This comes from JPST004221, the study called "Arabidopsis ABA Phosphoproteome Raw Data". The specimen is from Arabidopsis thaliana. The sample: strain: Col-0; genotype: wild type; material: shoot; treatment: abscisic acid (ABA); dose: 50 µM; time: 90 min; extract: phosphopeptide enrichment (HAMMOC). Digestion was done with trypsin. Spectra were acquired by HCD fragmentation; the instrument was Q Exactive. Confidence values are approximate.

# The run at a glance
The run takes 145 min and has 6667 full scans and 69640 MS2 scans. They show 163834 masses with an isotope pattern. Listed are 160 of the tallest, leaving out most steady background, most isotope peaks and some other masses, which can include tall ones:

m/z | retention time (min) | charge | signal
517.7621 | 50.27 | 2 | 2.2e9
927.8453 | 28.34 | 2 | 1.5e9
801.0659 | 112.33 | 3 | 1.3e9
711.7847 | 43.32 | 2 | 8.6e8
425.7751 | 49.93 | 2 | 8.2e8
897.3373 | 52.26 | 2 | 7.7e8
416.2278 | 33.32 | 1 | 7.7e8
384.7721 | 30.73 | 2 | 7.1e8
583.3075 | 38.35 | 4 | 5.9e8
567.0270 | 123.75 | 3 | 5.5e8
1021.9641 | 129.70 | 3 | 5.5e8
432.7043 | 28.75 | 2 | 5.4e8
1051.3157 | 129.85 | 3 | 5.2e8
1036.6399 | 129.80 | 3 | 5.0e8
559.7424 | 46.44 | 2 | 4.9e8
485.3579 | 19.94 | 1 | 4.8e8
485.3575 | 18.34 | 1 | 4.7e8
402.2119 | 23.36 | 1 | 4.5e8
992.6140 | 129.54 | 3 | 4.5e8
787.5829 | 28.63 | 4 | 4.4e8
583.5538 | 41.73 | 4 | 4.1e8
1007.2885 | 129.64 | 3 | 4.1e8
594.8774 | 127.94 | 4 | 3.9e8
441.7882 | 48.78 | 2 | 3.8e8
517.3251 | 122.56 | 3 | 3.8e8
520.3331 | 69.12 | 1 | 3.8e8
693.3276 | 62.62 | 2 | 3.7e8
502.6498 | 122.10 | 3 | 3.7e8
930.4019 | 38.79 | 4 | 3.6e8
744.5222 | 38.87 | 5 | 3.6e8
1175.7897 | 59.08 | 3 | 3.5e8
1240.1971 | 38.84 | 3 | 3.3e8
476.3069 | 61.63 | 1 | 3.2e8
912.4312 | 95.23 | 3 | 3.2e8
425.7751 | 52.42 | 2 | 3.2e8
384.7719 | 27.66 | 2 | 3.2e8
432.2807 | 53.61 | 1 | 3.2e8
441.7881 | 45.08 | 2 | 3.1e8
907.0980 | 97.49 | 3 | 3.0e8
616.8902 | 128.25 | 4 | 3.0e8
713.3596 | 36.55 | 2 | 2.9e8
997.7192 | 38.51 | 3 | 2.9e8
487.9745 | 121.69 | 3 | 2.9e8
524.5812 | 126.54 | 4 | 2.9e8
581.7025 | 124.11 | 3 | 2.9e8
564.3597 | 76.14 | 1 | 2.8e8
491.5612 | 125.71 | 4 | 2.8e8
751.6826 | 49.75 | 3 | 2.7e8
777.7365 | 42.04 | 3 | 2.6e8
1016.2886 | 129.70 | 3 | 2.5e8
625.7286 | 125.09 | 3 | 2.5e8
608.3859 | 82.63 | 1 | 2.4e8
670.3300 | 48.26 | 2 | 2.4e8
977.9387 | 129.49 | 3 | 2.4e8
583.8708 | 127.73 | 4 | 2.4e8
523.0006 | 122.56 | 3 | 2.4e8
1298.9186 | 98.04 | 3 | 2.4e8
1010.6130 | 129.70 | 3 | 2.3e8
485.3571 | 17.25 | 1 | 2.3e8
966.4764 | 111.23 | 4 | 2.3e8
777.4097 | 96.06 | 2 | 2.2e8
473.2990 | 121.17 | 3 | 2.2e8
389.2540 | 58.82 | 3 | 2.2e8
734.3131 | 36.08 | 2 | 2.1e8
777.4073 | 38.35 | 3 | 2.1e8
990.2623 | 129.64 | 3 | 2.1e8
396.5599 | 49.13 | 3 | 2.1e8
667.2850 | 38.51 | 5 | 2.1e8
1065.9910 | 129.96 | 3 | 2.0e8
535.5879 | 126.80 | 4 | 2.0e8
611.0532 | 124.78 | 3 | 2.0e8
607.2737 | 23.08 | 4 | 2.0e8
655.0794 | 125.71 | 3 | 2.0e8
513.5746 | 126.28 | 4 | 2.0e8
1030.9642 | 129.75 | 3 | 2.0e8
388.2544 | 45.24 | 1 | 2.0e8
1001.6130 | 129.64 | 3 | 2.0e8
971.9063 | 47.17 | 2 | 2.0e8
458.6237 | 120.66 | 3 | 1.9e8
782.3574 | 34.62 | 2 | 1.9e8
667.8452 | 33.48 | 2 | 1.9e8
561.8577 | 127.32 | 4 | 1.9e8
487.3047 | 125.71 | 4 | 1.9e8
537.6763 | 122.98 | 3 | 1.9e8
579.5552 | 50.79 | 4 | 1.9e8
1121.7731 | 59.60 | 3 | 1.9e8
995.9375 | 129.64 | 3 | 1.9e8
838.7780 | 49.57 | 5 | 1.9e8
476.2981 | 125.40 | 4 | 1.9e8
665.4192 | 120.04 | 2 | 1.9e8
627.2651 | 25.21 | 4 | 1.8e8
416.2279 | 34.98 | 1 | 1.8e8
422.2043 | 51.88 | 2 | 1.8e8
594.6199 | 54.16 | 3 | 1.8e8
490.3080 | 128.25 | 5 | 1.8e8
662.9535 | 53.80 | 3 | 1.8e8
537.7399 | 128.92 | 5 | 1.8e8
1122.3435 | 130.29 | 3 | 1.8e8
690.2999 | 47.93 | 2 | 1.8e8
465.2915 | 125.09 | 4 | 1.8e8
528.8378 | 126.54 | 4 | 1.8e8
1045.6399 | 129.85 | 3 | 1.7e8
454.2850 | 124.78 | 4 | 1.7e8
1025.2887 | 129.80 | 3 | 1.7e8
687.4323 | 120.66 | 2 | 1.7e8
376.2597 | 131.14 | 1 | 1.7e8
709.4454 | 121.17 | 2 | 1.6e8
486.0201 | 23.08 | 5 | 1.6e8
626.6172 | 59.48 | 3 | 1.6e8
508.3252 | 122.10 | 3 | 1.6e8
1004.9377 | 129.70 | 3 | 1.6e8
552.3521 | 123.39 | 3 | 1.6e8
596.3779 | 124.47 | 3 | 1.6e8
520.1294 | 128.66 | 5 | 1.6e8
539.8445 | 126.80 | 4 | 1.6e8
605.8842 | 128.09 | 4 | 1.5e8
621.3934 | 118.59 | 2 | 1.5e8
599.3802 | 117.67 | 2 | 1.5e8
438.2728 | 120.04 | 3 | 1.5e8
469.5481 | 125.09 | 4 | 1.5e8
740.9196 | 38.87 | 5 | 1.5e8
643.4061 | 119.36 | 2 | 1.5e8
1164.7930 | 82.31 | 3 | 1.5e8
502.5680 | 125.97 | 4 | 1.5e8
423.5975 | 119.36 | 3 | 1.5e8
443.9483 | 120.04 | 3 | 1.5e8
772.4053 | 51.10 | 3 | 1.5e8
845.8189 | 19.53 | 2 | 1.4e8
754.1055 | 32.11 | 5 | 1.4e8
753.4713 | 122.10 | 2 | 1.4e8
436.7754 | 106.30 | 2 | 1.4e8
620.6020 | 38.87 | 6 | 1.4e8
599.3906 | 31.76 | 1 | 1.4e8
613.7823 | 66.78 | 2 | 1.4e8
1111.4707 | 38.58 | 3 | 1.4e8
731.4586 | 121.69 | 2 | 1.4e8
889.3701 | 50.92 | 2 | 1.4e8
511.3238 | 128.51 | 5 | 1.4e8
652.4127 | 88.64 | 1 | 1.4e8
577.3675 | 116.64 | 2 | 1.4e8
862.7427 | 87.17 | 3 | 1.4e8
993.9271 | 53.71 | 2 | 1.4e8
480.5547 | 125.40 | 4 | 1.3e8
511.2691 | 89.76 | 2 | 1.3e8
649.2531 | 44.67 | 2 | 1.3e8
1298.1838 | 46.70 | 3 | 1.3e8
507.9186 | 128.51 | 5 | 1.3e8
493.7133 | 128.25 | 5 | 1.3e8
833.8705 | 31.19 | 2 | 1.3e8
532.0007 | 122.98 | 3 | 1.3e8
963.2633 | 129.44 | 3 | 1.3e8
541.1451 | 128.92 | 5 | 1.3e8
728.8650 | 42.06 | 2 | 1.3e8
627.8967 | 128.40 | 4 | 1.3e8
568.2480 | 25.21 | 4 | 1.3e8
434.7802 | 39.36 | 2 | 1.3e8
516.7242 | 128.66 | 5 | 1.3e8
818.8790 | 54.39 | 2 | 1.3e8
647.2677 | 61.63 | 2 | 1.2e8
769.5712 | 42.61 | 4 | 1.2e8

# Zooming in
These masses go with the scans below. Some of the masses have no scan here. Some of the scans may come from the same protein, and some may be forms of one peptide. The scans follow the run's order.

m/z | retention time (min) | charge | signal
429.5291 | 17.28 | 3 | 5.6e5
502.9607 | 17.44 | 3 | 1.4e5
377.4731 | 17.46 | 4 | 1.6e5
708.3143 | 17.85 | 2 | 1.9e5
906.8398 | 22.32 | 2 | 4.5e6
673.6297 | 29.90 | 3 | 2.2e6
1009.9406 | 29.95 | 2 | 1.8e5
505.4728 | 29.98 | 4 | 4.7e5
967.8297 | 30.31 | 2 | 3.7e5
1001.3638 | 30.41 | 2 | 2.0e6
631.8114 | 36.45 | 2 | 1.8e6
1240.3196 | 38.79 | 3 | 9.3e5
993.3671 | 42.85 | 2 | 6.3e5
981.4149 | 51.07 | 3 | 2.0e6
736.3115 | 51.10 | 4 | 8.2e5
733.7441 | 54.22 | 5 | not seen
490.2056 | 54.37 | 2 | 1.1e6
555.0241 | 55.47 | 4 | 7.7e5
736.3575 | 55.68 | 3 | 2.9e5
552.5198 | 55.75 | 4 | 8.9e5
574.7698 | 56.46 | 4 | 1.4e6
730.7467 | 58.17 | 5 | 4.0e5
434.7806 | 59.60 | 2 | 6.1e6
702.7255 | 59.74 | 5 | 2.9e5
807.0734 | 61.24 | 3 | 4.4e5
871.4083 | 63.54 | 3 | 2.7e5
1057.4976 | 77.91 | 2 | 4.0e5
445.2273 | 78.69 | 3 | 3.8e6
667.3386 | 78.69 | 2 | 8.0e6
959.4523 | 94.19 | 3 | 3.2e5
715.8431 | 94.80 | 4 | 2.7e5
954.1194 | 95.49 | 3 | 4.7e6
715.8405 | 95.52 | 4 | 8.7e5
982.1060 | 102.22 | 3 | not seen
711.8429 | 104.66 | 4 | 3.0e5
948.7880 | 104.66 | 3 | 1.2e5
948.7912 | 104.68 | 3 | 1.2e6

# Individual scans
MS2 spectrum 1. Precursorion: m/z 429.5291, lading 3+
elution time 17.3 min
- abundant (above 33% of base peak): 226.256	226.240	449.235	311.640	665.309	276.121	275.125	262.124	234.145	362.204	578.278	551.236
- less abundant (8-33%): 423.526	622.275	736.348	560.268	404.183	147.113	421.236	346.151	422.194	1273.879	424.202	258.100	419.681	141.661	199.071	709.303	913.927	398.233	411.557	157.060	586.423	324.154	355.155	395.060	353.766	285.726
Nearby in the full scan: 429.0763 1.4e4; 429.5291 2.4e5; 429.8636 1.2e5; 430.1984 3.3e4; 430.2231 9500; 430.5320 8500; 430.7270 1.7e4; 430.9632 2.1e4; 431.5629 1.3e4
Assignments:
* 449.235 = y5
* 311.640 = b5(2+)
* 665.309 = y7
* 276.121 = b4(2+)
* 275.125 = b2
* 234.145 = y2
* 362.204 = y4
* 578.278 = y6
* 551.236 = b4
* 423.526 = parent-H2O(3+)
* 622.275 = b5
* 736.348 = y8
* 560.268 = y6-H2O
* 404.183 = b3-H2O
* 147.113 = y1
* 346.151 = b6-H2O(2+)
* 422.194 = b3
* 419.681 = b7(2+)
* 709.303 = b6
* 324.154 = y7-H2O(2+)
* 355.155 = b6(2+)
Peptide matches:
1. HHFEASESGASK - 99%

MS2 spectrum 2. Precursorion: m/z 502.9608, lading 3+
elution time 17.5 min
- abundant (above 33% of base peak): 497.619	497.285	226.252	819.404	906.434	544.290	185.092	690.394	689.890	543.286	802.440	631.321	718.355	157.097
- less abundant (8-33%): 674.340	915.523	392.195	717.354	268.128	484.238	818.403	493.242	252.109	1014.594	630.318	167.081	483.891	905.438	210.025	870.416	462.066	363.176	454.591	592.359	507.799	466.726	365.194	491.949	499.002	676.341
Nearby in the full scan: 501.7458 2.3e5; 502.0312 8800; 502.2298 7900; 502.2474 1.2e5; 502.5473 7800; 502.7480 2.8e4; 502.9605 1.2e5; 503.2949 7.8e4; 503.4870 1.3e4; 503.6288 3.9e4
Assignments:
* 497.619 = parent-NH3(3+) M+1
* 497.285 = parent-NH3(3+)
* 690.394 = y12(2+) M+1
* 689.890 = y12(2+)
* 802.440 = y6
* 674.340 = y5
* 915.523 = y7
* 252.109 = int. GGH
* 1014.594 = y8
* 363.176 = b4-NH3
* 592.359 = b6
* 507.799 = y8(2+)
* 365.194 = int. GGHI
Peptide matches:
1. KGGHIVIKNRPC[Carbamidomethyl]K - 90%

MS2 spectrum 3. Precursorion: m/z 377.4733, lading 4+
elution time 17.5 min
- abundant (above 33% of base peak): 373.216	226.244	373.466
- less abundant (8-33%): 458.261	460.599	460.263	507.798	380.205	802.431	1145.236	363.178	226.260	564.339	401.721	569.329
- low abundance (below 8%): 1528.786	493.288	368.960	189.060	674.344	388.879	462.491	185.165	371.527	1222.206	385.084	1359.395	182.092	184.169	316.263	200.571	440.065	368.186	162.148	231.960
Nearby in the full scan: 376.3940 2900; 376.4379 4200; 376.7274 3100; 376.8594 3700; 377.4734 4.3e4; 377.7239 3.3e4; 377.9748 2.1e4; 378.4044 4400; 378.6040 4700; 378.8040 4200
Same neutral mass as scan 2, in a different charge state and at about the same time. Shared peaks include that scan's y5, y6 and y8(2+).
Assignments:
* 373.216 = parent-NH3(4+)
* 373.466 = parent-NH3(4+) M+1
* 458.261 = y7(2+)
* 460.599 = y12(3+) M+1
* 460.263 = y12(3+)
* 507.798 = y8(2+)
* 380.205 = b4
* 802.431 = y6
* 363.178 = b4-NH3
* 564.339 = y9(2+)
* 401.721 = y6(2+)
* 493.288 = b5
* 674.344 = y5
* 182.092 = b4-NH3(2+)
Peptide matches:
1. KGGHIVIKNRPC[Carbamidomethyl]K - 99%

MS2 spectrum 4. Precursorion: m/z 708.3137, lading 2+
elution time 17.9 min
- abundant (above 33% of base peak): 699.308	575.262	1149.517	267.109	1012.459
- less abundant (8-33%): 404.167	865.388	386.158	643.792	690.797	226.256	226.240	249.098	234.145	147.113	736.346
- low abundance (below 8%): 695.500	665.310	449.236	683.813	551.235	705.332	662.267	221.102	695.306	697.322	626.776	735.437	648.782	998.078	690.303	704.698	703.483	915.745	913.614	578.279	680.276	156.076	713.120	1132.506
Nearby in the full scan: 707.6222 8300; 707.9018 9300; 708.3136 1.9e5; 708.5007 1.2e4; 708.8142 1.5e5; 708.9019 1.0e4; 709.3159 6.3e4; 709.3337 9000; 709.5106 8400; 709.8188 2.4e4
Against scan 1, the neutral mass is about 129.05 Da heavier. Recurring here: scan 1's y1, y2, y5, y6, y7 and y8. Moved by the same mass: that scan's b2 to 404.167 (b3 here), b3 to 551.235 (b4 here), b4 to 680.276 (b5 here).
Assignments:
* 699.308 = parent-H2O(2+)
* 575.262 = y11(2+)
* 1149.517 = y11
* 267.109 = b2
* 1012.459 = y10
* 404.167 = b3
* 865.388 = y9
* 386.158 = b3-H2O
* 643.792 = y12(2+)
* 249.098 = b2-H2O
* 234.145 = y2
* 147.113 = y1
* 736.346 = y8
* 665.310 = y7
* 449.236 = y5
* 551.235 = b4
* 662.267 = b5-H2O
* 578.279 = y6
* 680.276 = b5
Peptide matches:
1. EHHFEASESGASK - 99%

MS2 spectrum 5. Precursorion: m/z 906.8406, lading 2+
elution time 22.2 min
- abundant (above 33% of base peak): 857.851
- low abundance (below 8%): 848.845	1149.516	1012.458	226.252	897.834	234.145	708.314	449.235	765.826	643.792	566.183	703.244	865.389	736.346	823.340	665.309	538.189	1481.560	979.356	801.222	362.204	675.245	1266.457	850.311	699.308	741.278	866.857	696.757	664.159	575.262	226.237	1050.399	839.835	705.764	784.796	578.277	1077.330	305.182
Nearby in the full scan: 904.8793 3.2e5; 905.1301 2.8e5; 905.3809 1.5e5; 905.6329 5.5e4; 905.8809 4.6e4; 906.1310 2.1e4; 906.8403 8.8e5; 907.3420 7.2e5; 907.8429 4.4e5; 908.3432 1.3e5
Relative to scan 4, this peptide measures about 397.05 Da heavier. Shared peaks include that scan's y6, y7, y8, y9, y10, y11, y11(2+) and y12(2+). Shifted by that mass: scan 4's b2 to 664.159 (b5 here), b3 to 801.222 (b6 here), b5 to 1077.330 (b8 here).
Assignments:
* 857.851 = parent-H3PO4(2+)
* 1149.516 = y11
* 1012.458 = y10
* 897.834 = parent-H2O(2+)
* 234.145 = y2
* 708.314 = y13(2+)
* 449.235 = y5
* 765.826 = y14(2+)
* 643.792 = y12(2+)
* 566.183 = b5-H3PO4
* 703.244 = b6-H3PO4
* 865.389 = y9
* 736.346 = y8
* 823.340 = y15(2+)
* 665.309 = y7
* 1481.560 = b14-H3PO4
* 979.356 = b8-H3PO4
* 801.222 = b6
* 362.204 = y4
* 1266.457 = b11-H3PO4
* 850.311 = b7-H3PO4
* 699.308 = y13-H2O(2+)
* 741.278 = b14-H3PO4(2+)
* 664.159 = b5
* 575.262 = y11(2+)
* 1050.399 = b9-H3PO4
* 705.764 = b13-H3PO4(2+)
* 784.796 = b15-H3PO4(2+)
* 578.277 = y6
* 1077.330 = b8
* 305.182 = y3
Peptide matches:
1. S[Phospho]DDEHHFEASESGASK - 99%

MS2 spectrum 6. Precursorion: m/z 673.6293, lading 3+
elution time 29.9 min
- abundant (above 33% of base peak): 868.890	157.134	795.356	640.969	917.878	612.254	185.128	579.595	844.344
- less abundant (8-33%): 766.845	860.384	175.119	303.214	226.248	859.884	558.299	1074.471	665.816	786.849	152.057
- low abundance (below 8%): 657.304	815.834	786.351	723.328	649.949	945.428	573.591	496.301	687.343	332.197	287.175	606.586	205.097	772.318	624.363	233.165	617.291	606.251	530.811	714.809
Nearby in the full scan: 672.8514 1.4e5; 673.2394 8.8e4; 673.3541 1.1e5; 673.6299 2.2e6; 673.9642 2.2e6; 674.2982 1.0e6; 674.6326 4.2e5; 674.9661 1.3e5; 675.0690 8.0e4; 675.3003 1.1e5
Assignments:
* 868.890 = y15-H3PO4(2+)
* 157.134 = a2
* 795.356 = y14-H3PO4(2+)
* 640.969 = parent-H3PO4(3+)
* 917.878 = y15(2+)
* 612.254 = y15(3+)
* 185.128 = b2
* 844.344 = y14(2+)
* 766.845 = y13-H3PO4(2+)
* 175.119 = y1
* 303.214 = y2
* 558.299 = y5-H3PO4
* 1074.471 = y9-H3PO4
* 665.816 = y11-H3PO4(2+)
* 815.834 = y13(2+)
* 723.328 = y12-H3PO4(2+)
* 649.949 = y16(3+)
* 945.428 = y8-H3PO4
* 687.343 = y6-H3PO4
* 332.197 = b3
* 205.097 = int. FG
* 772.318 = y12(2+)
* 714.809 = y11(2+)
Peptide matches:
1. ALFGSDQKEEEEGS[Phospho]EKR - 99%

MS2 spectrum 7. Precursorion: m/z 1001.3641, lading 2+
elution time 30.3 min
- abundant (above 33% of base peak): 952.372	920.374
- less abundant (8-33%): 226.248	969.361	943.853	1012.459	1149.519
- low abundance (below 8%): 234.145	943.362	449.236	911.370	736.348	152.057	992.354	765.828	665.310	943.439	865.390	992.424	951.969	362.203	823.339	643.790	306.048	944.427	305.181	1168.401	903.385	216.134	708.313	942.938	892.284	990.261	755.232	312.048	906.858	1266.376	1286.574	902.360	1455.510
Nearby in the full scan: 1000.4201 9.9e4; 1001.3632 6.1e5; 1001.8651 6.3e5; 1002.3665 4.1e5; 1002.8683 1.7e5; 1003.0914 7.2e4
Against scan 5, the neutral mass is about 189.05 Da heavier. Shared peaks include that scan's y8, y9, y10, y11, y12(2+), y13(2+), y14(2+) and y15(2+). Moved by the same mass: that scan's b6 to 990.261 (b7 here), b8 to 1266.376 (b9 here).
Assignments:
* 952.372 = parent-H3PO4(2+)
* 969.361 = parent-CH4SO(2+)
* 1012.459 = y10
* 1149.519 = y11
* 234.145 = y2
* 449.236 = y5
* 736.348 = y8
* 992.354 = parent-H2O(2+)
* 765.828 = y14(2+)
* 665.310 = y7
* 865.390 = y9
* 362.203 = y4
* 823.339 = y15(2+)
* 643.790 = y12(2+)
* 305.181 = y3
* 1168.401 = b9-H3PO4
* 216.134 = y2-H2O
* 708.313 = y13(2+)
* 892.284 = b7-H3PO4
* 990.261 = b7
* 755.232 = b6-H3PO4
* 1266.376 = b9
* 1286.574 = y12
* 1455.510 = b12-H3PO4
Peptide matches:
1. [Acetyl]-M[Oxidation]S[Phospho]DDEHHFEASESGASK - 99%

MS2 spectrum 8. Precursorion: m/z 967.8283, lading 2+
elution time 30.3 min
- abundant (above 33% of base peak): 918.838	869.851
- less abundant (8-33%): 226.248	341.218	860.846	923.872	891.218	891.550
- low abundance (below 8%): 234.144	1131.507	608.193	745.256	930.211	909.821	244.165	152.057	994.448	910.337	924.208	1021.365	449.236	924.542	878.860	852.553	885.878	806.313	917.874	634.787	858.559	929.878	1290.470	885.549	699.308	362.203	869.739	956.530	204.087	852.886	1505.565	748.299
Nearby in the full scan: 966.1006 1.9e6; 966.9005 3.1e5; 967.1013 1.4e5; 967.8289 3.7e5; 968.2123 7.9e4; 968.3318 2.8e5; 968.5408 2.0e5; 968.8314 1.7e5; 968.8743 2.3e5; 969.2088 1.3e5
Relative to scan 5, this peptide measures about 121.98 Da heavier. The peaks in common include that scan's y2, y4 and y5.
Assignments:
* 918.838 = parent-H3PO4(2+)
* 234.144 = y2
* 1131.507 = y11-H3PO4
* 608.193 = b5-H3PO4
* 745.256 = b6-H3PO4
* 994.448 = y10-H3PO4
* 1021.365 = b8-H3PO4
* 449.236 = y5
* 634.787 = y12-H3PO4(2+)
* 699.308 = y13-H3PO4(2+)
* 362.203 = y4
* 748.299 = y13(2+)
Peptide matches:
1. [Acetyl]-S[Phospho]DDEHHFEAS[Phospho]ESGASK - 95%

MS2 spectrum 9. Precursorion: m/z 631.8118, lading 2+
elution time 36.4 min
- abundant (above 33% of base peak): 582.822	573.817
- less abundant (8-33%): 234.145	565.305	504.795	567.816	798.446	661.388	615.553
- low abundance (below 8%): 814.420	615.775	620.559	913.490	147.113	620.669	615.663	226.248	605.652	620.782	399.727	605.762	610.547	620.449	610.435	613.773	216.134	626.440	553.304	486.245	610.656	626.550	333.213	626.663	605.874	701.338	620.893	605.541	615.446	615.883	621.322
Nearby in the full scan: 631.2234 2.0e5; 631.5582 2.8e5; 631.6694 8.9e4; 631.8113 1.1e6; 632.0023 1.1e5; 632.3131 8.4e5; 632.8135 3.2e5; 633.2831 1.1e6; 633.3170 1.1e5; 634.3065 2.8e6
Assignments:
* 582.822 = parent-H3PO4(2+)
* 234.145 = y2
* 504.795 = y10(2+)
* 798.446 = y8
* 661.388 = y7
* 147.113 = y1
* 399.727 = y8(2+)
* 216.134 = y2-H2O
* 333.213 = y3
Peptide matches:
1. SS[Phospho]PLHSGALVSK - 60%
2. S[Phospho]SPLHSGALVSK - 35%

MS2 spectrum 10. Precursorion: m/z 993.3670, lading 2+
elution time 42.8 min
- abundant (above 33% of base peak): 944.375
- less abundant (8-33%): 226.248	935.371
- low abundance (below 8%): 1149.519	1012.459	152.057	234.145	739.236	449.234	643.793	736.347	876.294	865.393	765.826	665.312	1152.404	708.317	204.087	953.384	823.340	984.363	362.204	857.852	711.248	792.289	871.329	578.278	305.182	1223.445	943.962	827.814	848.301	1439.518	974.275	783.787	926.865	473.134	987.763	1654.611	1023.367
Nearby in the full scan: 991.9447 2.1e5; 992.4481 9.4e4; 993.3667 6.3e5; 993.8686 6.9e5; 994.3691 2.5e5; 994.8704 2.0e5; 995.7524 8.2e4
Against scan 7, the neutral mass is about 15.99 Da lighter. Recurring here: scan 7's y8, y9, y10, y11, y12(2+), y13(2+), y14(2+) and y15(2+). Moved by the same mass: that scan's b7 to 974.275.
Assignments:
* 944.375 = parent-H3PO4(2+)
* 1149.519 = y11
* 1012.459 = y10
* 234.145 = y2
* 739.236 = b6-H3PO4
* 449.234 = y5
* 643.793 = y12(2+)
* 736.347 = y8
* 876.294 = b7-H3PO4
* 865.393 = y9
* 765.826 = y14(2+)
* 665.312 = y7
* 1152.404 = b9-H3PO4
* 708.317 = y13(2+)
* 823.340 = y15(2+)
* 984.363 = parent-H2O(2+)
* 362.204 = y4
* 857.852 = y16-H3PO4(2+)
* 792.289 = b14-H3PO4(2+)
* 871.329 = b16-H3PO4(2+)
* 578.278 = y6
* 305.182 = y3
* 1223.445 = b10-H3PO4
* 827.814 = b15-H3PO4(2+)
* 1439.518 = b12-H3PO4
* 974.275 = b7
* 473.134 = b4-H3PO4
* 1654.611 = b15-H3PO4
* 1023.367 = b8-H3PO4
Peptide matches:
1. [Acetyl]-MS[Phospho]DDEHHFEASESGASK - 99%

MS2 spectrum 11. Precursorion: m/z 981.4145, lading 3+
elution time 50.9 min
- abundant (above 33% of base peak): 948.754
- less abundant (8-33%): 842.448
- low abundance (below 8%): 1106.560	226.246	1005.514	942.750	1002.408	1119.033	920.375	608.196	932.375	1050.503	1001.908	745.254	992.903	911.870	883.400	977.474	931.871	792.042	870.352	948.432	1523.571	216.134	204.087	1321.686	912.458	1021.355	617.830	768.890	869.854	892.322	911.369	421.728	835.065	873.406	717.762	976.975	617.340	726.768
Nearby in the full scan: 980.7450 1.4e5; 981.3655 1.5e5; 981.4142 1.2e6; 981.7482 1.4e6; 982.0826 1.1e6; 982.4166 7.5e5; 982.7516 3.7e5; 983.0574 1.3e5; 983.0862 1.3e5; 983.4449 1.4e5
Assignments:
* 948.754 = parent-H3PO4(3+)
* 842.448 = y8
* 1106.560 = y10
* 1005.514 = y9
* 1002.408 = b18-H3PO4(2+) M+1
* 1119.033 = y21(2+)
* 920.375 = b17-H3PO4(2+)
* 608.196 = b5-H3PO4
* 1050.503 = y20(2+)
* 1001.908 = b18-H3PO4(2+)
* 745.254 = b6-H3PO4
* 977.474 = y19(2+) M+1
* 870.352 = b16-H3PO4(2+) M+1
* 1523.571 = b14-H3PO4
* 216.134 = int. SK
* 1321.686 = y12
* 617.830 = y11(2+)
* 768.890 = y15(2+)
* 869.854 = b16-H3PO4(2+)
* 892.322 = b7-H3PO4
* 421.728 = y8(2+)
* 835.065 = y23(3+)
* 873.406 = y24(3+)
* 976.975 = y19(2+)
* 617.340 = y6
* 726.768 = b13-H3PO4(2+)
Peptide matches:
1. [Acetyl]-S[Phospho]DDEHHFEASESGASKTYPQSAGNIR - 90%

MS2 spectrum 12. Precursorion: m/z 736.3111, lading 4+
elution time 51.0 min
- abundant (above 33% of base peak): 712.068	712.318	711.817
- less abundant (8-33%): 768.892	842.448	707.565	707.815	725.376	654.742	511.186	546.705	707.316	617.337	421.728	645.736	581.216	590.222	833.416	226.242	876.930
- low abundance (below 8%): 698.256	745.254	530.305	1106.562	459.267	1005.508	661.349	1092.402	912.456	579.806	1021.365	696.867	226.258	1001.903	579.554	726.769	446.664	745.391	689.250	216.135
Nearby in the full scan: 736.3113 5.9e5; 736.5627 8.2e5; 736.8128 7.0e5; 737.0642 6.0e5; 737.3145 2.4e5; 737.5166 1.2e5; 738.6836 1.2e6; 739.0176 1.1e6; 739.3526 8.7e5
The same neutral mass as scan 11, at another charge and at about the same time. Shared peaks include scan 11's y6, y8, y8(2+), y9, y10 and y15(2+).
Assignments:
* 712.068 = parent-H3PO4(4+) M+1
* 712.318 = parent-H3PO4(4+) M+2
* 711.817 = parent-H3PO4(4+)
* 768.892 = y15(2+)
* 842.448 = y8
* 725.376 = y14(2+)
* 654.742 = b11-H3PO4(2+)
* 511.186 = b8-H3PO4(2+)
* 546.705 = b9-H3PO4(2+)
* 617.337 = y6
* 421.728 = y8(2+)
* 590.222 = b10-H3PO4(2+)
* 833.416 = y16(2+)
* 876.930 = y17(2+)
* 698.256 = b12-H3PO4(2+)
* 745.254 = b6-H3PO4
* 530.305 = y5
* 1106.562 = y10
* 459.267 = y4
* 1005.508 = y9
* 661.349 = y12(2+)
* 1092.402 = b9-H3PO4
* 912.456 = y18(2+)
* 1021.365 = b8-H3PO4
* 696.867 = y13(2+)
* 1001.903 = b18-H3PO4(2+)
* 726.769 = b13-H3PO4(2+)
* 446.664 = b7-H3PO4(2+)
* 745.391 = y7
* 216.135 = int. SK
Peptide matches:
1. [Acetyl]-S[Phospho]DDEHHFEASESGASKTYPQSAGNIR - 99%

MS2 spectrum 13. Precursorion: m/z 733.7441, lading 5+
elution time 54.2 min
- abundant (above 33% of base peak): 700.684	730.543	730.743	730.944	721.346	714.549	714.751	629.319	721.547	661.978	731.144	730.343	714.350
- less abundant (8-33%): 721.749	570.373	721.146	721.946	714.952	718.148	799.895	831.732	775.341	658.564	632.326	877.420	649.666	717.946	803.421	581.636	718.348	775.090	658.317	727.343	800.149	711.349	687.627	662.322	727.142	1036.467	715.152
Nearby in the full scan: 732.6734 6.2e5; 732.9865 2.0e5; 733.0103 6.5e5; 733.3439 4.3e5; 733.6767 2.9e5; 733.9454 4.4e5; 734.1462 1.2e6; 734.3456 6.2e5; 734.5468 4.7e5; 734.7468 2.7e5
Assignments:
* 730.543 = parent-NH3(5+) M+1
* 730.743 = parent-NH3(5+) M+2
* 730.944 = parent-NH3(5+) M+3
* 730.343 = parent-NH3(5+)
* 570.373 = y5
* 632.326 = y11(2+)
* 649.666 = y17(3+)
* 803.421 = y14(2+)
* 581.636 = y15(3+)
* 1036.467 = b8
Peptide matches:
1. M[Oxidation]RS[Phospho]PVQLQHGSDATNGFHTLQPHDQTDGPIKR - 55%

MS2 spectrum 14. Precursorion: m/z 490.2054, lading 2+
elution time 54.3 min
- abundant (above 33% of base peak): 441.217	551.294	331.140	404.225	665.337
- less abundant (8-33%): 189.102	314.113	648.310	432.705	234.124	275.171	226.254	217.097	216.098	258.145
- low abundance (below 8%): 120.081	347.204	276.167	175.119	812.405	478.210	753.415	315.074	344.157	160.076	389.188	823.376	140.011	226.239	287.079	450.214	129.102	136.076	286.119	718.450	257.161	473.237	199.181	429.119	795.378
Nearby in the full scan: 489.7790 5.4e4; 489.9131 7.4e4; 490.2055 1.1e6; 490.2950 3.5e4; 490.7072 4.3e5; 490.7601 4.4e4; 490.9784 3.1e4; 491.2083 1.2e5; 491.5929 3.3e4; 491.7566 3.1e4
Assignments:
* 441.217 = parent-H3PO4(2+)
* 551.294 = y5
* 331.140 = b3-H3PO4
* 404.225 = y4
* 665.337 = y6
* 648.310 = y6-NH3
* 217.097 = b2-H3PO4
* 120.081 = immonium F
* 347.204 = y3
* 276.167 = y2
* 175.119 = y1
* 812.405 = y7
* 478.210 = b4-H3PO4
* 315.074 = b2
* 140.011 = a1
* 287.079 = a2
* 429.119 = b3
* 795.378 = y7-NH3
Peptide matches:
1. S[Phospho]FNFGATR - 99%

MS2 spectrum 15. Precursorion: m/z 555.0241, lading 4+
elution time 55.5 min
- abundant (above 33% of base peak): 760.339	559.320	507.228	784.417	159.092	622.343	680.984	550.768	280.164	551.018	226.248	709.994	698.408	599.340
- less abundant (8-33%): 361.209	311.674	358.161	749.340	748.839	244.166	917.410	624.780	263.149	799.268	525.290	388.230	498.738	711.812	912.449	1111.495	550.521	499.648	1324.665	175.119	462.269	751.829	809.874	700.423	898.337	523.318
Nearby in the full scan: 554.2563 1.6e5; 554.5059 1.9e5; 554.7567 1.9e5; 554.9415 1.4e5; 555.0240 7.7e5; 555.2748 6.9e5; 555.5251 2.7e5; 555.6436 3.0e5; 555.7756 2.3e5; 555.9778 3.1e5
Assignments:
* 760.339 = y13(2+)
* 507.228 = y13(3+)
* 622.343 = y5
* 550.768 = parent-NH3(4+)
* 551.018 = parent-NH3(4+) M+1
* 698.408 = b6
* 599.340 = b5
* 361.209 = y6(2+)
* 311.674 = y5(2+)
* 358.161 = int. LED
* 749.340 = b13(2+) M+1
* 748.839 = b13(2+)
* 624.780 = y10(2+)
* 263.149 = y4(2+)
* 525.290 = y4
* 388.230 = y3
* 498.738 = y8(2+)
* 711.812 = y12(2+)
* 1111.495 = y9
* 550.521 = parent-H2O(4+)
* 175.119 = y1
* 751.829 = y13-NH3(2+)
* 809.874 = y14(2+)
Peptide matches:
1. KLEDIVPSSHN[Deamidated]C[Carbamidomethyl]DVPHVNR - 99%

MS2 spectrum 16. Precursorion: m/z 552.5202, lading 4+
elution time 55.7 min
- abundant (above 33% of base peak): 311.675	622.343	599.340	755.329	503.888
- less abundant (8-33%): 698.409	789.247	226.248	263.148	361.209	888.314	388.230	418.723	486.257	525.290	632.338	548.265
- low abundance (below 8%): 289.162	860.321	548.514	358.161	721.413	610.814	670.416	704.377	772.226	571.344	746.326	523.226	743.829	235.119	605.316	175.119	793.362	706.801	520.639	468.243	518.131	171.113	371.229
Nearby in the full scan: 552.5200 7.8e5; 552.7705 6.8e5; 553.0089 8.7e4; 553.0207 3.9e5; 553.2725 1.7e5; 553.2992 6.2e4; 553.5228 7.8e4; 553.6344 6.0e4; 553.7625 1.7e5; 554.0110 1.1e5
Compared with scan 15, this peptide measures about 10.02 Da lighter. The peaks in common include scan 15's b6, y1, y3, y4, y4(2+), y5, y5(2+) and y6(2+). Shifted by that mass, divided by the ion's charge: that scan's b13(2+) to 743.829, y12(2+) to 706.801, y13(2+) to 755.329, y13(3+) to 503.888.
Assignments:
* 311.675 = y5(2+)
* 622.343 = y5
* 599.340 = b5
* 755.329 = y13(2+)
* 503.888 = y13(3+)
* 698.409 = b6
* 263.148 = y4(2+)
* 361.209 = y6(2+)
* 388.230 = y3
* 418.723 = y7(2+)
* 486.257 = b4
* 525.290 = y4
* 548.265 = parent-NH3(4+)
* 289.162 = y2
* 548.514 = parent-NH3(4+) M+1
* 358.161 = int. LED
* 721.413 = y6
* 610.814 = b11(2+)
* 670.416 = a6
* 704.377 = y6-NH3
* 571.344 = a5
* 746.326 = y13-H2O(2+)
* 523.226 = int. PSSHN
* 743.829 = b13(2+)
* 235.119 = b4-NH3(2+)
* 605.316 = y5-NH3
* 175.119 = y1
* 793.362 = b14(2+)
* 706.801 = y12(2+)
* 468.243 = b4-H2O
* 518.131 = int. HNC[Trioxidation]D
* 371.229 = b3
Peptide matches:
1. KLEDIVPSSHNC[Trioxidation]DVPHVNR - 85%

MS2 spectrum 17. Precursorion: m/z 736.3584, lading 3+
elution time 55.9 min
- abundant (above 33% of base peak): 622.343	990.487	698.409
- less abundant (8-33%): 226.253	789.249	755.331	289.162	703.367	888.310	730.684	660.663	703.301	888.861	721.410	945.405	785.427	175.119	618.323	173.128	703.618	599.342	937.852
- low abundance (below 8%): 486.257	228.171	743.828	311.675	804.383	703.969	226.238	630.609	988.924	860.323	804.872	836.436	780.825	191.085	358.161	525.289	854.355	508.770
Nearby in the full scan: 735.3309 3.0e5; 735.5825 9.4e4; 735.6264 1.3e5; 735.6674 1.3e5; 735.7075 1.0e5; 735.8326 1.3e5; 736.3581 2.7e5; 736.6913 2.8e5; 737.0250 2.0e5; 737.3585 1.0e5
Same neutral mass as scan 16, in a different charge state and at about the same time. Recurring here: scan 16's b13(2+), y1, y2, y4, y5, y5(2+), y6 and y13(2+).
Assignments:
* 622.343 = y5
* 698.409 = b6
* 755.331 = y13(2+)
* 289.162 = y2
* 730.684 = parent-NH3(3+)
* 721.410 = y6
* 175.119 = y1
* 599.342 = b5
* 486.257 = b4
* 743.828 = b13(2+)
* 311.675 = y5(2+)
* 836.436 = y7
* 358.161 = int. LED
* 525.289 = y4
Peptide matches:
1. KLEDIVPSSHNC[Trioxidation]DVPHVNR - 80%

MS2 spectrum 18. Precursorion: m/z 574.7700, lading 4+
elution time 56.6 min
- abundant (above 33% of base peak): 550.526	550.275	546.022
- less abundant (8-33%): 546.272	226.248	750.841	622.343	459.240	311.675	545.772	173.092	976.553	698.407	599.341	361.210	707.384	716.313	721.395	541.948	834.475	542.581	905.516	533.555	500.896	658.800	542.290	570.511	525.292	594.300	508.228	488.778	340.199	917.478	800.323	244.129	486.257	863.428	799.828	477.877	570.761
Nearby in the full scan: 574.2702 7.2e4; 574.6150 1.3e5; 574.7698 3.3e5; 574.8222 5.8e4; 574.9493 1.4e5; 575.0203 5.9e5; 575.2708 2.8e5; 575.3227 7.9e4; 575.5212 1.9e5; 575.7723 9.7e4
Against scan 15, the neutral mass is about 78.98 Da heavier. Recurring here: that scan's b5, b6, y4, y5, y5(2+) and y6(2+). Shifted by that mass, divided by the ion's charge: that scan's y13(2+) to 799.828, y13(3+) to 533.555.
Assignments:
* 550.526 = parent-H3PO4(4+) M+1
* 550.275 = parent-H3PO4(4+)
* 750.841 = y13-H3PO4(2+)
* 622.343 = y5
* 311.675 = y5(2+)
* 698.407 = b6
* 599.341 = b5
* 361.210 = y6(2+)
* 533.555 = y13(3+)
* 658.800 = y11-H3PO4(2+)
* 570.511 = parent-NH3(4+)
* 525.292 = y4
* 800.323 = y13(2+) M+1
* 486.257 = b4
* 799.828 = y13(2+)
* 570.761 = parent-NH3(4+) M+1
Peptide matches:
1. KLEDIVPSS[Phospho]HNC[Carbamidomethyl]DVPHVNR - 80%
2. KLEDIVPS[Phospho]SHNC[Carbamidomethyl]DVPHVNR - 5%

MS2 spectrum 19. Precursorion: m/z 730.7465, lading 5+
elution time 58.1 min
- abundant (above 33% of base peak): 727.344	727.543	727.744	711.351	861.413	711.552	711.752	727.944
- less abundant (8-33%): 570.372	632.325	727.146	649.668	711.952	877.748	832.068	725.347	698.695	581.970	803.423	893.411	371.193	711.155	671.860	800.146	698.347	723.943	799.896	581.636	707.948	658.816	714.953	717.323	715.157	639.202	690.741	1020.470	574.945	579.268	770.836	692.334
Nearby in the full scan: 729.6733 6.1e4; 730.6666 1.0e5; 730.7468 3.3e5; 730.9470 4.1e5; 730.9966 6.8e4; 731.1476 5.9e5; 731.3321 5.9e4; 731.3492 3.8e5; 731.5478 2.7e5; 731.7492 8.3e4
Assignments:
* 727.344 = parent-NH3(5+)
* 727.543 = parent-NH3(5+) M+1
* 727.744 = parent-NH3(5+) M+2
* 711.351 = parent-H3PO4(5+) M+1
* 711.552 = parent-H3PO4(5+) M+2
* 711.752 = parent-H3PO4(5+) M+3
* 727.944 = parent-NH3(5+) M+3
* 570.372 = y5
* 632.325 = y11(2+)
* 727.146 = parent-H2O(5+)
* 649.668 = y17(3+)
* 581.970 = y15(3+) M+1
* 803.423 = y14(2+)
* 711.155 = parent-H3PO4(5+)
* 581.636 = y15(3+)
* 1020.470 = b8
* 579.268 = b9(2+)
Peptide matches:
1. MRS[Phospho]PVQLQHGSDATN[Deamidated]GFHTLQPHDQTDGPIKR - 50%
2. MRS[Phospho]PVQLQHGSDATNGFHTLQPHDQTDGPIKR with an M+1 precursor - 5%

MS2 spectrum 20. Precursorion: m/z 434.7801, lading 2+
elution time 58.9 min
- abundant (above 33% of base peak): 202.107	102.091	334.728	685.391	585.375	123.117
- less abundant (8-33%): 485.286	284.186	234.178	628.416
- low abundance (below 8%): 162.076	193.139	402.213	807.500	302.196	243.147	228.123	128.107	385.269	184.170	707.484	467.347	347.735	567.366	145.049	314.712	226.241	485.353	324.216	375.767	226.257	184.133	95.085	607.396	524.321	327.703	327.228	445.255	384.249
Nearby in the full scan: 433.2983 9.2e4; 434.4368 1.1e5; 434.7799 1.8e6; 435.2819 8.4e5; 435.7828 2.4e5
Assignments: nothing assigned
Peptide matches: no peptide assigned

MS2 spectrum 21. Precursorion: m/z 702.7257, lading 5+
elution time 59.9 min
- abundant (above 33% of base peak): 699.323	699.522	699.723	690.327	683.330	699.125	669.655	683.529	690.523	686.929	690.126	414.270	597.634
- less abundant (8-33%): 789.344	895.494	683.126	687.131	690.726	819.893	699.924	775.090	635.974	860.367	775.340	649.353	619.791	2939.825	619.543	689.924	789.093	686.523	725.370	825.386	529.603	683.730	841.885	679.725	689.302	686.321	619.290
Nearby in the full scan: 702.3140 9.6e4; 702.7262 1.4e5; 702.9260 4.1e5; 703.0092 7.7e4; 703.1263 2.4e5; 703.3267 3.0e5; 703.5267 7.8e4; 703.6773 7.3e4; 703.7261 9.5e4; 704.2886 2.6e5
Assignments: nothing assigned
Peptide matches: not identified

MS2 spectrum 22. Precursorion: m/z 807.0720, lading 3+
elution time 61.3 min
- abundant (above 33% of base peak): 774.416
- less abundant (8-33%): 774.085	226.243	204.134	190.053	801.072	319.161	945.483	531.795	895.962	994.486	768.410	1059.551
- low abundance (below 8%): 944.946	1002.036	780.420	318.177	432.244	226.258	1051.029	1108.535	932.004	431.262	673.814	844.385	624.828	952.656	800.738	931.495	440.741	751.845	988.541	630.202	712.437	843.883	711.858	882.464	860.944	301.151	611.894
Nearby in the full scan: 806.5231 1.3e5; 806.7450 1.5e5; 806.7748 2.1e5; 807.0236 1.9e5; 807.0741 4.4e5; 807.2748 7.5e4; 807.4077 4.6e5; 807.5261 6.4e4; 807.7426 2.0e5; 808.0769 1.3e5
Assignments:
* 774.416 = parent-H3PO4(3+)
* 204.134 = y2
* 801.072 = parent-H2O(3+)
* 319.161 = y3
* 945.483 = b19-H3PO4(2+)
* 531.795 = b10-H3PO4(2+)
* 895.962 = b18-H3PO4(2+)
* 994.486 = b19(2+)
* 1059.551 = b21-H3PO4(2+)
* 944.946 = b18(2+)
* 1002.036 = b20-H3PO4(2+)
* 432.244 = y4
* 1051.029 = b20(2+)
* 1108.535 = b21(2+)
* 673.814 = b12(2+)
* 844.385 = b16-NH3(2+)
* 624.828 = b12-H3PO4(2+)
* 440.741 = b8(2+)
* 751.845 = b14-H2O(2+)
* 843.883 = b16-H2O(2+)
* 711.858 = b14-H3PO4(2+)
* 301.151 = y3-H2O
Peptide matches:
1. RNTPAPSRIS[Phospho]GESSPSLAVIN[Deamidated]GK - 90%

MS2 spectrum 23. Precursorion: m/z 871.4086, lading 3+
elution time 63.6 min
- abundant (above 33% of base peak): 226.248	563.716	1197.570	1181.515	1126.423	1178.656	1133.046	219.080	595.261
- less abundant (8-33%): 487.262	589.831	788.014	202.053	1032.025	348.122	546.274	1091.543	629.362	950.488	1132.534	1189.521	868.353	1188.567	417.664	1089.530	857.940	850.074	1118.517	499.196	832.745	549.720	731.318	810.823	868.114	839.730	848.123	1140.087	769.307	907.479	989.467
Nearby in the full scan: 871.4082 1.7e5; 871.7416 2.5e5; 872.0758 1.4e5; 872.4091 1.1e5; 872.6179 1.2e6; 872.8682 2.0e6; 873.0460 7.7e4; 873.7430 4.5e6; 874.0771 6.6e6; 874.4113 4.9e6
Assignments:
* 1197.570 = y21(2+)
* 1178.656 = y11
* 1133.046 = y20(2+)
* 219.080 = b2
* 589.831 = y11(2+)
* 1032.025 = y18(2+)
* 348.122 = b3
* 629.362 = y6
* 1188.567 = y21-H2O(2+)
* 1089.530 = y19(2+)
* 850.074 = parent-CH4SO(3+)
Peptide matches:
1. AM[Oxidation]ESDY[Phospho]SVRPTTPPVQQPLSGQK - 40%
2. AM[Oxidation]ESDYSVRPTT[Phospho]PPVQQPLSGQK - 25%
3. AM[Oxidation]ESDYS[Phospho]VRPTTPPVQQPLSGQK - 15%
4. AM[Oxidation]ESDYSVRPT[Phospho]TPPVQQPLSGQK - 5%

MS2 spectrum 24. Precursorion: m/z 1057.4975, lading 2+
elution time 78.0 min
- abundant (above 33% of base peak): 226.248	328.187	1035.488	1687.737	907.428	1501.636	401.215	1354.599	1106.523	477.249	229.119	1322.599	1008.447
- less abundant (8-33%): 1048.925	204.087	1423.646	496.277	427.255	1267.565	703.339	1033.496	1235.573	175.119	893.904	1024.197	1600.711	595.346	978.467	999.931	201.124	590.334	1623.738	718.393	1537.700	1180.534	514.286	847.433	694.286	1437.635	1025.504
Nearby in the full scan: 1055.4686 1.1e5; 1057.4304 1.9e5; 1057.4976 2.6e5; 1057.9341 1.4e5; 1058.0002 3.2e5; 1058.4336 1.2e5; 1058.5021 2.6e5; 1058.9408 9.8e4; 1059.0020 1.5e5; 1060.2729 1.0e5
Assignments:
* 328.187 = b3
* 1687.737 = y15
* 1501.636 = y13
* 1354.599 = y12
* 477.249 = y4
* 229.119 = b2
* 496.277 = b5-H2O
* 427.255 = b4
* 1267.565 = b12
* 1033.496 = y9
* 893.904 = y16(2+)
* 1600.711 = y14
* 595.346 = b6-H2O
* 201.124 = a2
* 590.334 = y5
* 1623.738 = y15-CH4SO
* 718.393 = y6
* 1180.534 = y10
* 514.286 = b5
* 1437.635 = y13-CH4SO
Peptide matches:
1. DIVVSVM[Oxidation]SSM[Oxidation]GEEQIC[Carbamidomethyl]AVK - 99%

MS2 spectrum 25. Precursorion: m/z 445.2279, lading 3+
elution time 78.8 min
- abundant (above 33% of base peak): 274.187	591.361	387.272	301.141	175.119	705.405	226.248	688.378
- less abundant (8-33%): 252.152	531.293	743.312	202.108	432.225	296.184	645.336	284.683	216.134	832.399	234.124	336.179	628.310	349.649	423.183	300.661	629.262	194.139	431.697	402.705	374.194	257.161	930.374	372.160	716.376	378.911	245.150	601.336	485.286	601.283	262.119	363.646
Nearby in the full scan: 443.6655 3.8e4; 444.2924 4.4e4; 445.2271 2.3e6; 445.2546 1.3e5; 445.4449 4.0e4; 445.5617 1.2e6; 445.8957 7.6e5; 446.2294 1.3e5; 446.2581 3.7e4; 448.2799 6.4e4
Assignments:
* 274.187 = y2
* 591.361 = y5
* 387.272 = y3
* 175.119 = y1
* 705.405 = y6
* 688.378 = y6-NH3
* 531.293 = b5-H3PO4
* 743.312 = b6
* 432.225 = b4-H3PO4
* 296.184 = y5(2+)
* 645.336 = b6-H3PO4
* 216.134 = b2
* 234.124 = int. NF-CO
* 194.139 = y3(2+)
* 257.161 = y2-NH3
* 930.374 = b8-NH3
* 372.160 = b6(2+)
* 262.119 = int. NF
* 363.646 = b6-NH3(2+)
Peptide matches:
1. SKS[Phospho]FVNFGLVR - 90%
2. S[Phospho]KSFVNFGLVR - 5%

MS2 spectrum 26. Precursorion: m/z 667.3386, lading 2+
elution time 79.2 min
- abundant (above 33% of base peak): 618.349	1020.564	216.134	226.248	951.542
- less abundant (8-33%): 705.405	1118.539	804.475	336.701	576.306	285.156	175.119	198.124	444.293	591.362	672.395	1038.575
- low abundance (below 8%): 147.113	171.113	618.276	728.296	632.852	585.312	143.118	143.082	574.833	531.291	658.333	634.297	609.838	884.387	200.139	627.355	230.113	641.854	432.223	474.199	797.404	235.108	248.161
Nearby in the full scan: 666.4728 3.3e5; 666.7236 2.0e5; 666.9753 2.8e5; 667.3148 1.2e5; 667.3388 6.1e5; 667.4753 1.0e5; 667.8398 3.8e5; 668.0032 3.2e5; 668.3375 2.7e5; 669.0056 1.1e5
The same neutral mass as scan 25, in a different charge state and at about the same time. Recurring here: scan 25's b2, y1, y5 and y6.
Assignments:
* 618.349 = parent-H3PO4(2+)
* 1020.564 = y9-H3PO4
* 216.134 = b2
* 951.542 = y8
* 705.405 = y6
* 1118.539 = y9
* 804.475 = y7
* 285.156 = b3-H3PO4
* 175.119 = y1
* 198.124 = b2-H2O
* 444.293 = y4
* 591.362 = y5
* 171.113 = int. GL
* 143.118 = int. GL-CO
* 574.833 = y10-H3PO4(2+)
* 531.291 = b5-H3PO4
* 658.333 = parent-H2O(2+)
* 432.223 = b4-H3PO4
Peptide matches:
1. SKS[Phospho]FVNFGLVR - 99%

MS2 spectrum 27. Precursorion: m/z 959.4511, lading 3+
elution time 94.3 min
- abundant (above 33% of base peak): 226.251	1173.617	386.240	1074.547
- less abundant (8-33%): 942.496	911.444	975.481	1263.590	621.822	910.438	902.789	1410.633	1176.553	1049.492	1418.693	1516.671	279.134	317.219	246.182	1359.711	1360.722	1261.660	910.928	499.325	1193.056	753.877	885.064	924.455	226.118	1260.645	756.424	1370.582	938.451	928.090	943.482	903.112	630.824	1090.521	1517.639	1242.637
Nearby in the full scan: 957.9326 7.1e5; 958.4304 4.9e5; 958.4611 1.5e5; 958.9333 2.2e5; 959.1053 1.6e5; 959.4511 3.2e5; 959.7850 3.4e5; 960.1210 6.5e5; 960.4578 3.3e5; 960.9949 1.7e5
Assignments:
* 1173.617 = b11
* 1074.547 = b10
* 975.481 = b9
* 621.822 = b12-H2O(2+)
* 317.219 = y3
* 246.182 = y2
* 1359.711 = b13
* 1360.722 = b13 M+1
* 753.877 = b14(2+)
* 1260.645 = b12
* 1370.582 = y12
* 630.824 = b12(2+)
* 1517.639 = y13
* 1242.637 = b12-H2O
Peptide matches:
1. LGFDEGKDIVVSVM[Oxidation]SSM[Dioxidation]GEEQIC[Carbamidomethyl]AVK - 35%

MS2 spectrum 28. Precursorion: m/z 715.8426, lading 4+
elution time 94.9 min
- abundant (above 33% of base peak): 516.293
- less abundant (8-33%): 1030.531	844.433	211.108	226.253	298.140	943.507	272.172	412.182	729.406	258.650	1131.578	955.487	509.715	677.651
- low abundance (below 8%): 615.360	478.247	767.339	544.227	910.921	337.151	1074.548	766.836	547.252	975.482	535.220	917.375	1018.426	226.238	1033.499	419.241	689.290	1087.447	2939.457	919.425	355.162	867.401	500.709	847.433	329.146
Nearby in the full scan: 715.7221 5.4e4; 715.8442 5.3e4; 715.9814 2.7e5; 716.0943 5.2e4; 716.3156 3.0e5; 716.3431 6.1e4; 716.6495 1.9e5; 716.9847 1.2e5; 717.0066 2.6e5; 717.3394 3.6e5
Compared with scan 24, this peptide measures about 746.36 Da heavier. Recurring here: that scan's y9. Moved by the same mass: scan 24's b2 to 975.482 (b9 here), b3 to 1074.548 (b10 here).
Assignments:
* 1074.548 = b10
* 975.482 = b9
* 1033.499 = y9
* 847.433 = y7
Peptide matches:
1. LGFDEGKDIVVSVM[Oxidation]SSM[Oxidation]GEEQIC[Carbamidomethyl]AVK - 60%

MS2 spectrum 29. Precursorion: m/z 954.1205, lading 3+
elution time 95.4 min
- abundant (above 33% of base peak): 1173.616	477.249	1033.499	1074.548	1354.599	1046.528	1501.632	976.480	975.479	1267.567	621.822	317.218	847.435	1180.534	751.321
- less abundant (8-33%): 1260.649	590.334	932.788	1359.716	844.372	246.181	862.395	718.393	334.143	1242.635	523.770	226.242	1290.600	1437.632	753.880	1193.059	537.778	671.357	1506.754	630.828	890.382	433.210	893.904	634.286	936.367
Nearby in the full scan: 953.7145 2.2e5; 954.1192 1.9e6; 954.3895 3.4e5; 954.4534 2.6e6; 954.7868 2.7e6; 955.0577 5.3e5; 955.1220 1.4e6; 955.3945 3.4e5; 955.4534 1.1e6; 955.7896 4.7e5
Compared with scan 24, this peptide measures about 746.36 Da heavier. Shared peaks include scan 24's y4, y5, y6, y9, y10, y12, y13 and y16(2+). Moved by the same mass: scan 24's b2 to 975.479 (b9 here), b3 to 1074.548 (b10 here), b4 to 1173.616 (b11 here), b5 to 1260.649 (b12 here).
Assignments:
* 1173.616 = b11
* 477.249 = y4
* 1033.499 = y9
* 1074.548 = b10
* 1354.599 = y12
* 1501.632 = y13
* 976.480 = y8
* 975.479 = b9
* 1267.567 = y11
* 621.822 = b12-H2O(2+)
* 317.218 = y3
* 847.435 = y7
* 1180.534 = y10
* 751.321 = y13(2+)
* 1260.649 = b12
* 590.334 = y5
* 932.788 = parent-CH4SO(3+)
* 1359.716 = b13
* 844.372 = y15(2+)
* 246.181 = y2
* 862.395 = b8
* 718.393 = y6
* 334.143 = int. SVM[Oxidation]
* 1242.635 = b12-H2O
* 1290.600 = y12-CH4SO
* 1437.632 = y13-CH4SO
* 753.880 = b14(2+)
* 537.778 = b10(2+)
* 671.357 = b13-H2O(2+)
* 1506.754 = b14
* 630.828 = b12(2+)
* 433.210 = b4
* 893.904 = y16(2+)
* 634.286 = y11(2+)
Peptide matches:
1. LGFDEGKDIVVSVM[Oxidation]SSM[Oxidation]GEEQIC[Carbamidomethyl]AVK - 99%

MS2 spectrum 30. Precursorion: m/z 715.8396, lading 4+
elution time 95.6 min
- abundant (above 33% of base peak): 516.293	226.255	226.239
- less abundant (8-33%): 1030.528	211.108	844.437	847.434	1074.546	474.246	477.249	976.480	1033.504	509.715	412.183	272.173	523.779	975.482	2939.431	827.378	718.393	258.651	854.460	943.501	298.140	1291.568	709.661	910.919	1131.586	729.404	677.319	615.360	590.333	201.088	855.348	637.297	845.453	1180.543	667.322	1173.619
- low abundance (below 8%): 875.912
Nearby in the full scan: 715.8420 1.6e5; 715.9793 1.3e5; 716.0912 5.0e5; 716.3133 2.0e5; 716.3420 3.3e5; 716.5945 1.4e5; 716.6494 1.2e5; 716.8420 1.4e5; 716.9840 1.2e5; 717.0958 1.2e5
Same neutral mass as scan 29, at another charge and at about the same time. Shared peaks include that scan's b11, y4, y5, y6, y7, y8, y9 and y10.
Assignments:
* 847.434 = y7
* 1074.546 = b10
* 477.249 = y4
* 976.480 = y8
* 1033.504 = y9
* 975.482 = b9
* 718.393 = y6
* 590.333 = y5
* 1180.543 = y10
* 1173.619 = b11
Peptide matches:
1. LGFDEGKDIVVSVM[Oxidation]SSM[Oxidation]GEEQIC[Carbamidomethyl]AVK - 90%

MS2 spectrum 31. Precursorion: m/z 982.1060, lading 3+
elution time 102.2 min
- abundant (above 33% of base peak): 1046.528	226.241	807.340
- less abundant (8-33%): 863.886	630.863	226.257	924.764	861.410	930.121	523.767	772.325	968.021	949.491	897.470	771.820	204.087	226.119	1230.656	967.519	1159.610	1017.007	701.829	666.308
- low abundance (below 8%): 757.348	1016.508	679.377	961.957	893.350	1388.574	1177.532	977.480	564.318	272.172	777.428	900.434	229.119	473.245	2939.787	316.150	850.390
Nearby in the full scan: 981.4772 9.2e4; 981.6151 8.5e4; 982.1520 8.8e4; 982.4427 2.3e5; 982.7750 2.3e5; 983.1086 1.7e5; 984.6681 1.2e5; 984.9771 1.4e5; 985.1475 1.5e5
Assignments:
* 1046.528 = y9
* 523.767 = y9(2+)
* 1230.656 = y11
* 1159.610 = y10
* 272.172 = y2
* 473.245 = y8(2+)
Peptide matches:
1. WAYWVS[Phospho]PMAYTYDALTVNEM[Oxidation]LAPR - 25%
2. WAY[Phospho]WVSPMAYTYDALTVNEM[Oxidation]LAPR - 10%
3. WAYWVSPMAY[Phospho]TYDALTVNEM[Oxidation]LAPR - 10%
4. WAYWVSPMAYTY[Phospho]DALTVNEM[Oxidation]LAPR - 10%

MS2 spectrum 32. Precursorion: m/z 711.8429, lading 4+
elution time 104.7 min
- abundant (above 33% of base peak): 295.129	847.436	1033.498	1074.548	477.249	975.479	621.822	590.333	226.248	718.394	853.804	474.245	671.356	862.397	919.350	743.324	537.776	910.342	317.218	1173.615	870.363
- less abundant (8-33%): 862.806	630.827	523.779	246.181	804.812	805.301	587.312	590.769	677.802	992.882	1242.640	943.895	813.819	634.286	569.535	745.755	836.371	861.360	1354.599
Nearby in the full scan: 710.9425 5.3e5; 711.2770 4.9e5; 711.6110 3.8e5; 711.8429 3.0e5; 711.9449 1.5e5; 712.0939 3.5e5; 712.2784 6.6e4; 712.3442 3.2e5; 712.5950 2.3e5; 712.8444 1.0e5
Compared with scan 30, this peptide measures about 15.99 Da lighter. Recurring here: that scan's b9, b10, b11, y4, y5, y6, y7 and y9.
Assignments:
* 847.436 = y7
* 1033.498 = y9
* 1074.548 = b10
* 477.249 = y4
* 975.479 = b9
* 621.822 = b12-H2O(2+)
* 590.333 = y5
* 718.394 = y6
* 671.356 = b13-H2O(2+)
* 862.397 = b8
* 743.324 = y13(2+)
* 537.776 = b10(2+)
* 317.218 = y3
* 1173.615 = b11
* 630.827 = b12(2+)
* 246.181 = y2
* 587.312 = b11(2+)
* 590.769 = y10(2+)
* 677.802 = y12(2+)
* 1242.640 = b12-H2O
* 634.286 = y11(2+)
* 836.371 = y15(2+)
* 1354.599 = y12
Peptide matches:
1. LGFDEGKDIVVSVMSSM[Oxidation]GEEQIC[Carbamidomethyl]AVK - 99%

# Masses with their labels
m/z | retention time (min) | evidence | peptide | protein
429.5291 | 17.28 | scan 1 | HHFEASESGASK | ELF5A-2
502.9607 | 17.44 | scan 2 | KGGHIVIKNRPC[Carbamidomethyl]K | ELF5A-2
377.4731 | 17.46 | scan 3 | KGGHIVIKNRPC[Carbamidomethyl]K | ELF5A-2
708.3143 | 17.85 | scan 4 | EHHFEASESGASK | ELF5A-2
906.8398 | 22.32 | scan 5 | S[Phospho]DDEHHFEASESGASK | ELF5A-2
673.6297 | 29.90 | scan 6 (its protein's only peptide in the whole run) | ALFGSDQKEEEEGS[Phospho]EKR | At5g63260 (rests on one peptide)
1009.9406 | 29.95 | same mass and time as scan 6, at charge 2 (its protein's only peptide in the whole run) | ALFGSDQKEEEEGS[Phospho]EKR | At5g63260 (rests on one peptide)
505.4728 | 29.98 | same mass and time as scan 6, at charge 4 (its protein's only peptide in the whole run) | ALFGSDQKEEEEGS[Phospho]EKR | At5g63260 (rests on one peptide)
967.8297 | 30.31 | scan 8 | [Acetyl]-S[Phospho]DDEHHFEAS[Phospho]ESGASK | ELF5A-2
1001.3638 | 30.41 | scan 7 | [Acetyl]-M[Oxidation]S[Phospho]DDEHHFEASESGASK | ELF5A-2
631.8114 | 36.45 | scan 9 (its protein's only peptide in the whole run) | SS[Phospho]PLHSGALVSK (site uncertain) | OSCA1.3 (rests on one peptide)
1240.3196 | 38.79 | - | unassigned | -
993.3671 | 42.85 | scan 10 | [Acetyl]-MS[Phospho]DDEHHFEASESGASK | ELF5A-2
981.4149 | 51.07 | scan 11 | [Acetyl]-S[Phospho]DDEHHFEASESGASKTYPQSAGNIR | ELF5A-2
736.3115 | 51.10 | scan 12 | [Acetyl]-S[Phospho]DDEHHFEASESGASKTYPQSAGNIR | ELF5A-2
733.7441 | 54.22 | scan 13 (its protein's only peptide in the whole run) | M[Oxidation]RS[Phospho]PVQLQHGSDATNGFHTLQPHDQTDGPIKR (uncertain) | PYL5, if the peptide is right (rests on one peptide)
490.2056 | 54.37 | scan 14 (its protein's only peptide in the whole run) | S[Phospho]FNFGATR | J domain-containing protein (A0A384L618) (rests on one peptide)
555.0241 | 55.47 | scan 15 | KLEDIVPSSHN[Deamidated]C[Carbamidomethyl]DVPHVNR | ELF5A-2 (or a close relative)
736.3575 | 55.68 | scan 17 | KLEDIVPSSHNC[Trioxidation]DVPHVNR (uncertain) | ELF5A-2 (or a close relative), if the peptide is right
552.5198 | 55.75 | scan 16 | KLEDIVPSSHNC[Trioxidation]DVPHVNR | ELF5A-2 (or a close relative)
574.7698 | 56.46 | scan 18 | KLEDIVPSS[Phospho]HNC[Carbamidomethyl]DVPHVNR (site uncertain) | ELF5A-2 (or a close relative)
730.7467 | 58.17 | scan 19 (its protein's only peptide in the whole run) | MRS[Phospho]PVQLQHGSDATN[Deamidated]GFHTLQPHDQTDGPIKR (uncertain) | PYL5, if the peptide is right (rests on one peptide)
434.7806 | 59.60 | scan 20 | unassigned | -
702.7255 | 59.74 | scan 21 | unassigned | -
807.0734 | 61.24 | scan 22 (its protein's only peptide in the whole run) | RNTPAPSRIS[Phospho]GESSPSLAVIN[Deamidated]GK | OSCA1 (rests on one peptide)
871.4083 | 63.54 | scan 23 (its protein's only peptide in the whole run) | AM[Oxidation]ESDY[Phospho]SVRPTTPPVQQPLSGQK (site uncertain) | FCA (rests on one peptide)
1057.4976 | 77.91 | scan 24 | DIVVSVM[Oxidation]SSM[Oxidation]GEEQIC[Carbamidomethyl]AVK | ELF5A-2
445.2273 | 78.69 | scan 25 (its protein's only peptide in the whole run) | SKS[Phospho]FVNFGLVR (site uncertain) | ACR4 (rests on one peptide)
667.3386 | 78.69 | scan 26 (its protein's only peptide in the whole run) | SKS[Phospho]FVNFGLVR | ACR4 (rests on one peptide)
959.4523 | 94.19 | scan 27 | LGFDEGKDIVVSVM[Oxidation]SSM[Dioxidation]GEEQIC[Carbamidomethyl]AVK (only a guess) | ELF5A-2, if the peptide is right
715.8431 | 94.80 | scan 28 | LGFDEGKDIVVSVM[Oxidation]SSM[Oxidation]GEEQIC[Carbamidomethyl]AVK (uncertain) | ELF5A-2, if the peptide is right
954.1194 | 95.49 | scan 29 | LGFDEGKDIVVSVM[Oxidation]SSM[Oxidation]GEEQIC[Carbamidomethyl]AVK | ELF5A-2
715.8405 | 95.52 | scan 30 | LGFDEGKDIVVSVM[Oxidation]SSM[Oxidation]GEEQIC[Carbamidomethyl]AVK | ELF5A-2
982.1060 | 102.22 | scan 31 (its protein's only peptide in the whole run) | WAYWVS[Phospho]PMAYTYDALTVNEM[Oxidation]LAPR (only a guess) | ABCG29, if the peptide is right (rests on one peptide)
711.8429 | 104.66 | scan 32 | LGFDEGKDIVVSVMSSM[Oxidation]GEEQIC[Carbamidomethyl]AVK | ELF5A-2
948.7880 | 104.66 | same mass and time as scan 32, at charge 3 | LGFDEGKDIVVSVMSSM[Oxidation]GEEQIC[Carbamidomethyl]AVK | ELF5A-2
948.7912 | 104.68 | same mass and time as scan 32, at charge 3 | LGFDEGKDIVVSVMSSM[Oxidation]GEEQIC[Carbamidomethyl]AVK | ELF5A-2

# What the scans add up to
- Scans 1, 2, 3, 4, 5, 7, 8, 10, 11, 12, 15, 16, 18, 24, 29, 30 and 32: 9 peptides of Eukaryotic translation initiation factor 5A-2 (ELF5A-2, Q93VP3). These scans cover residues 1-40, 69-87 and 128-153 of its 159 residues. 1 of the peptides could also come from a close relative. Scans 17, 27 and 28 may belong here too.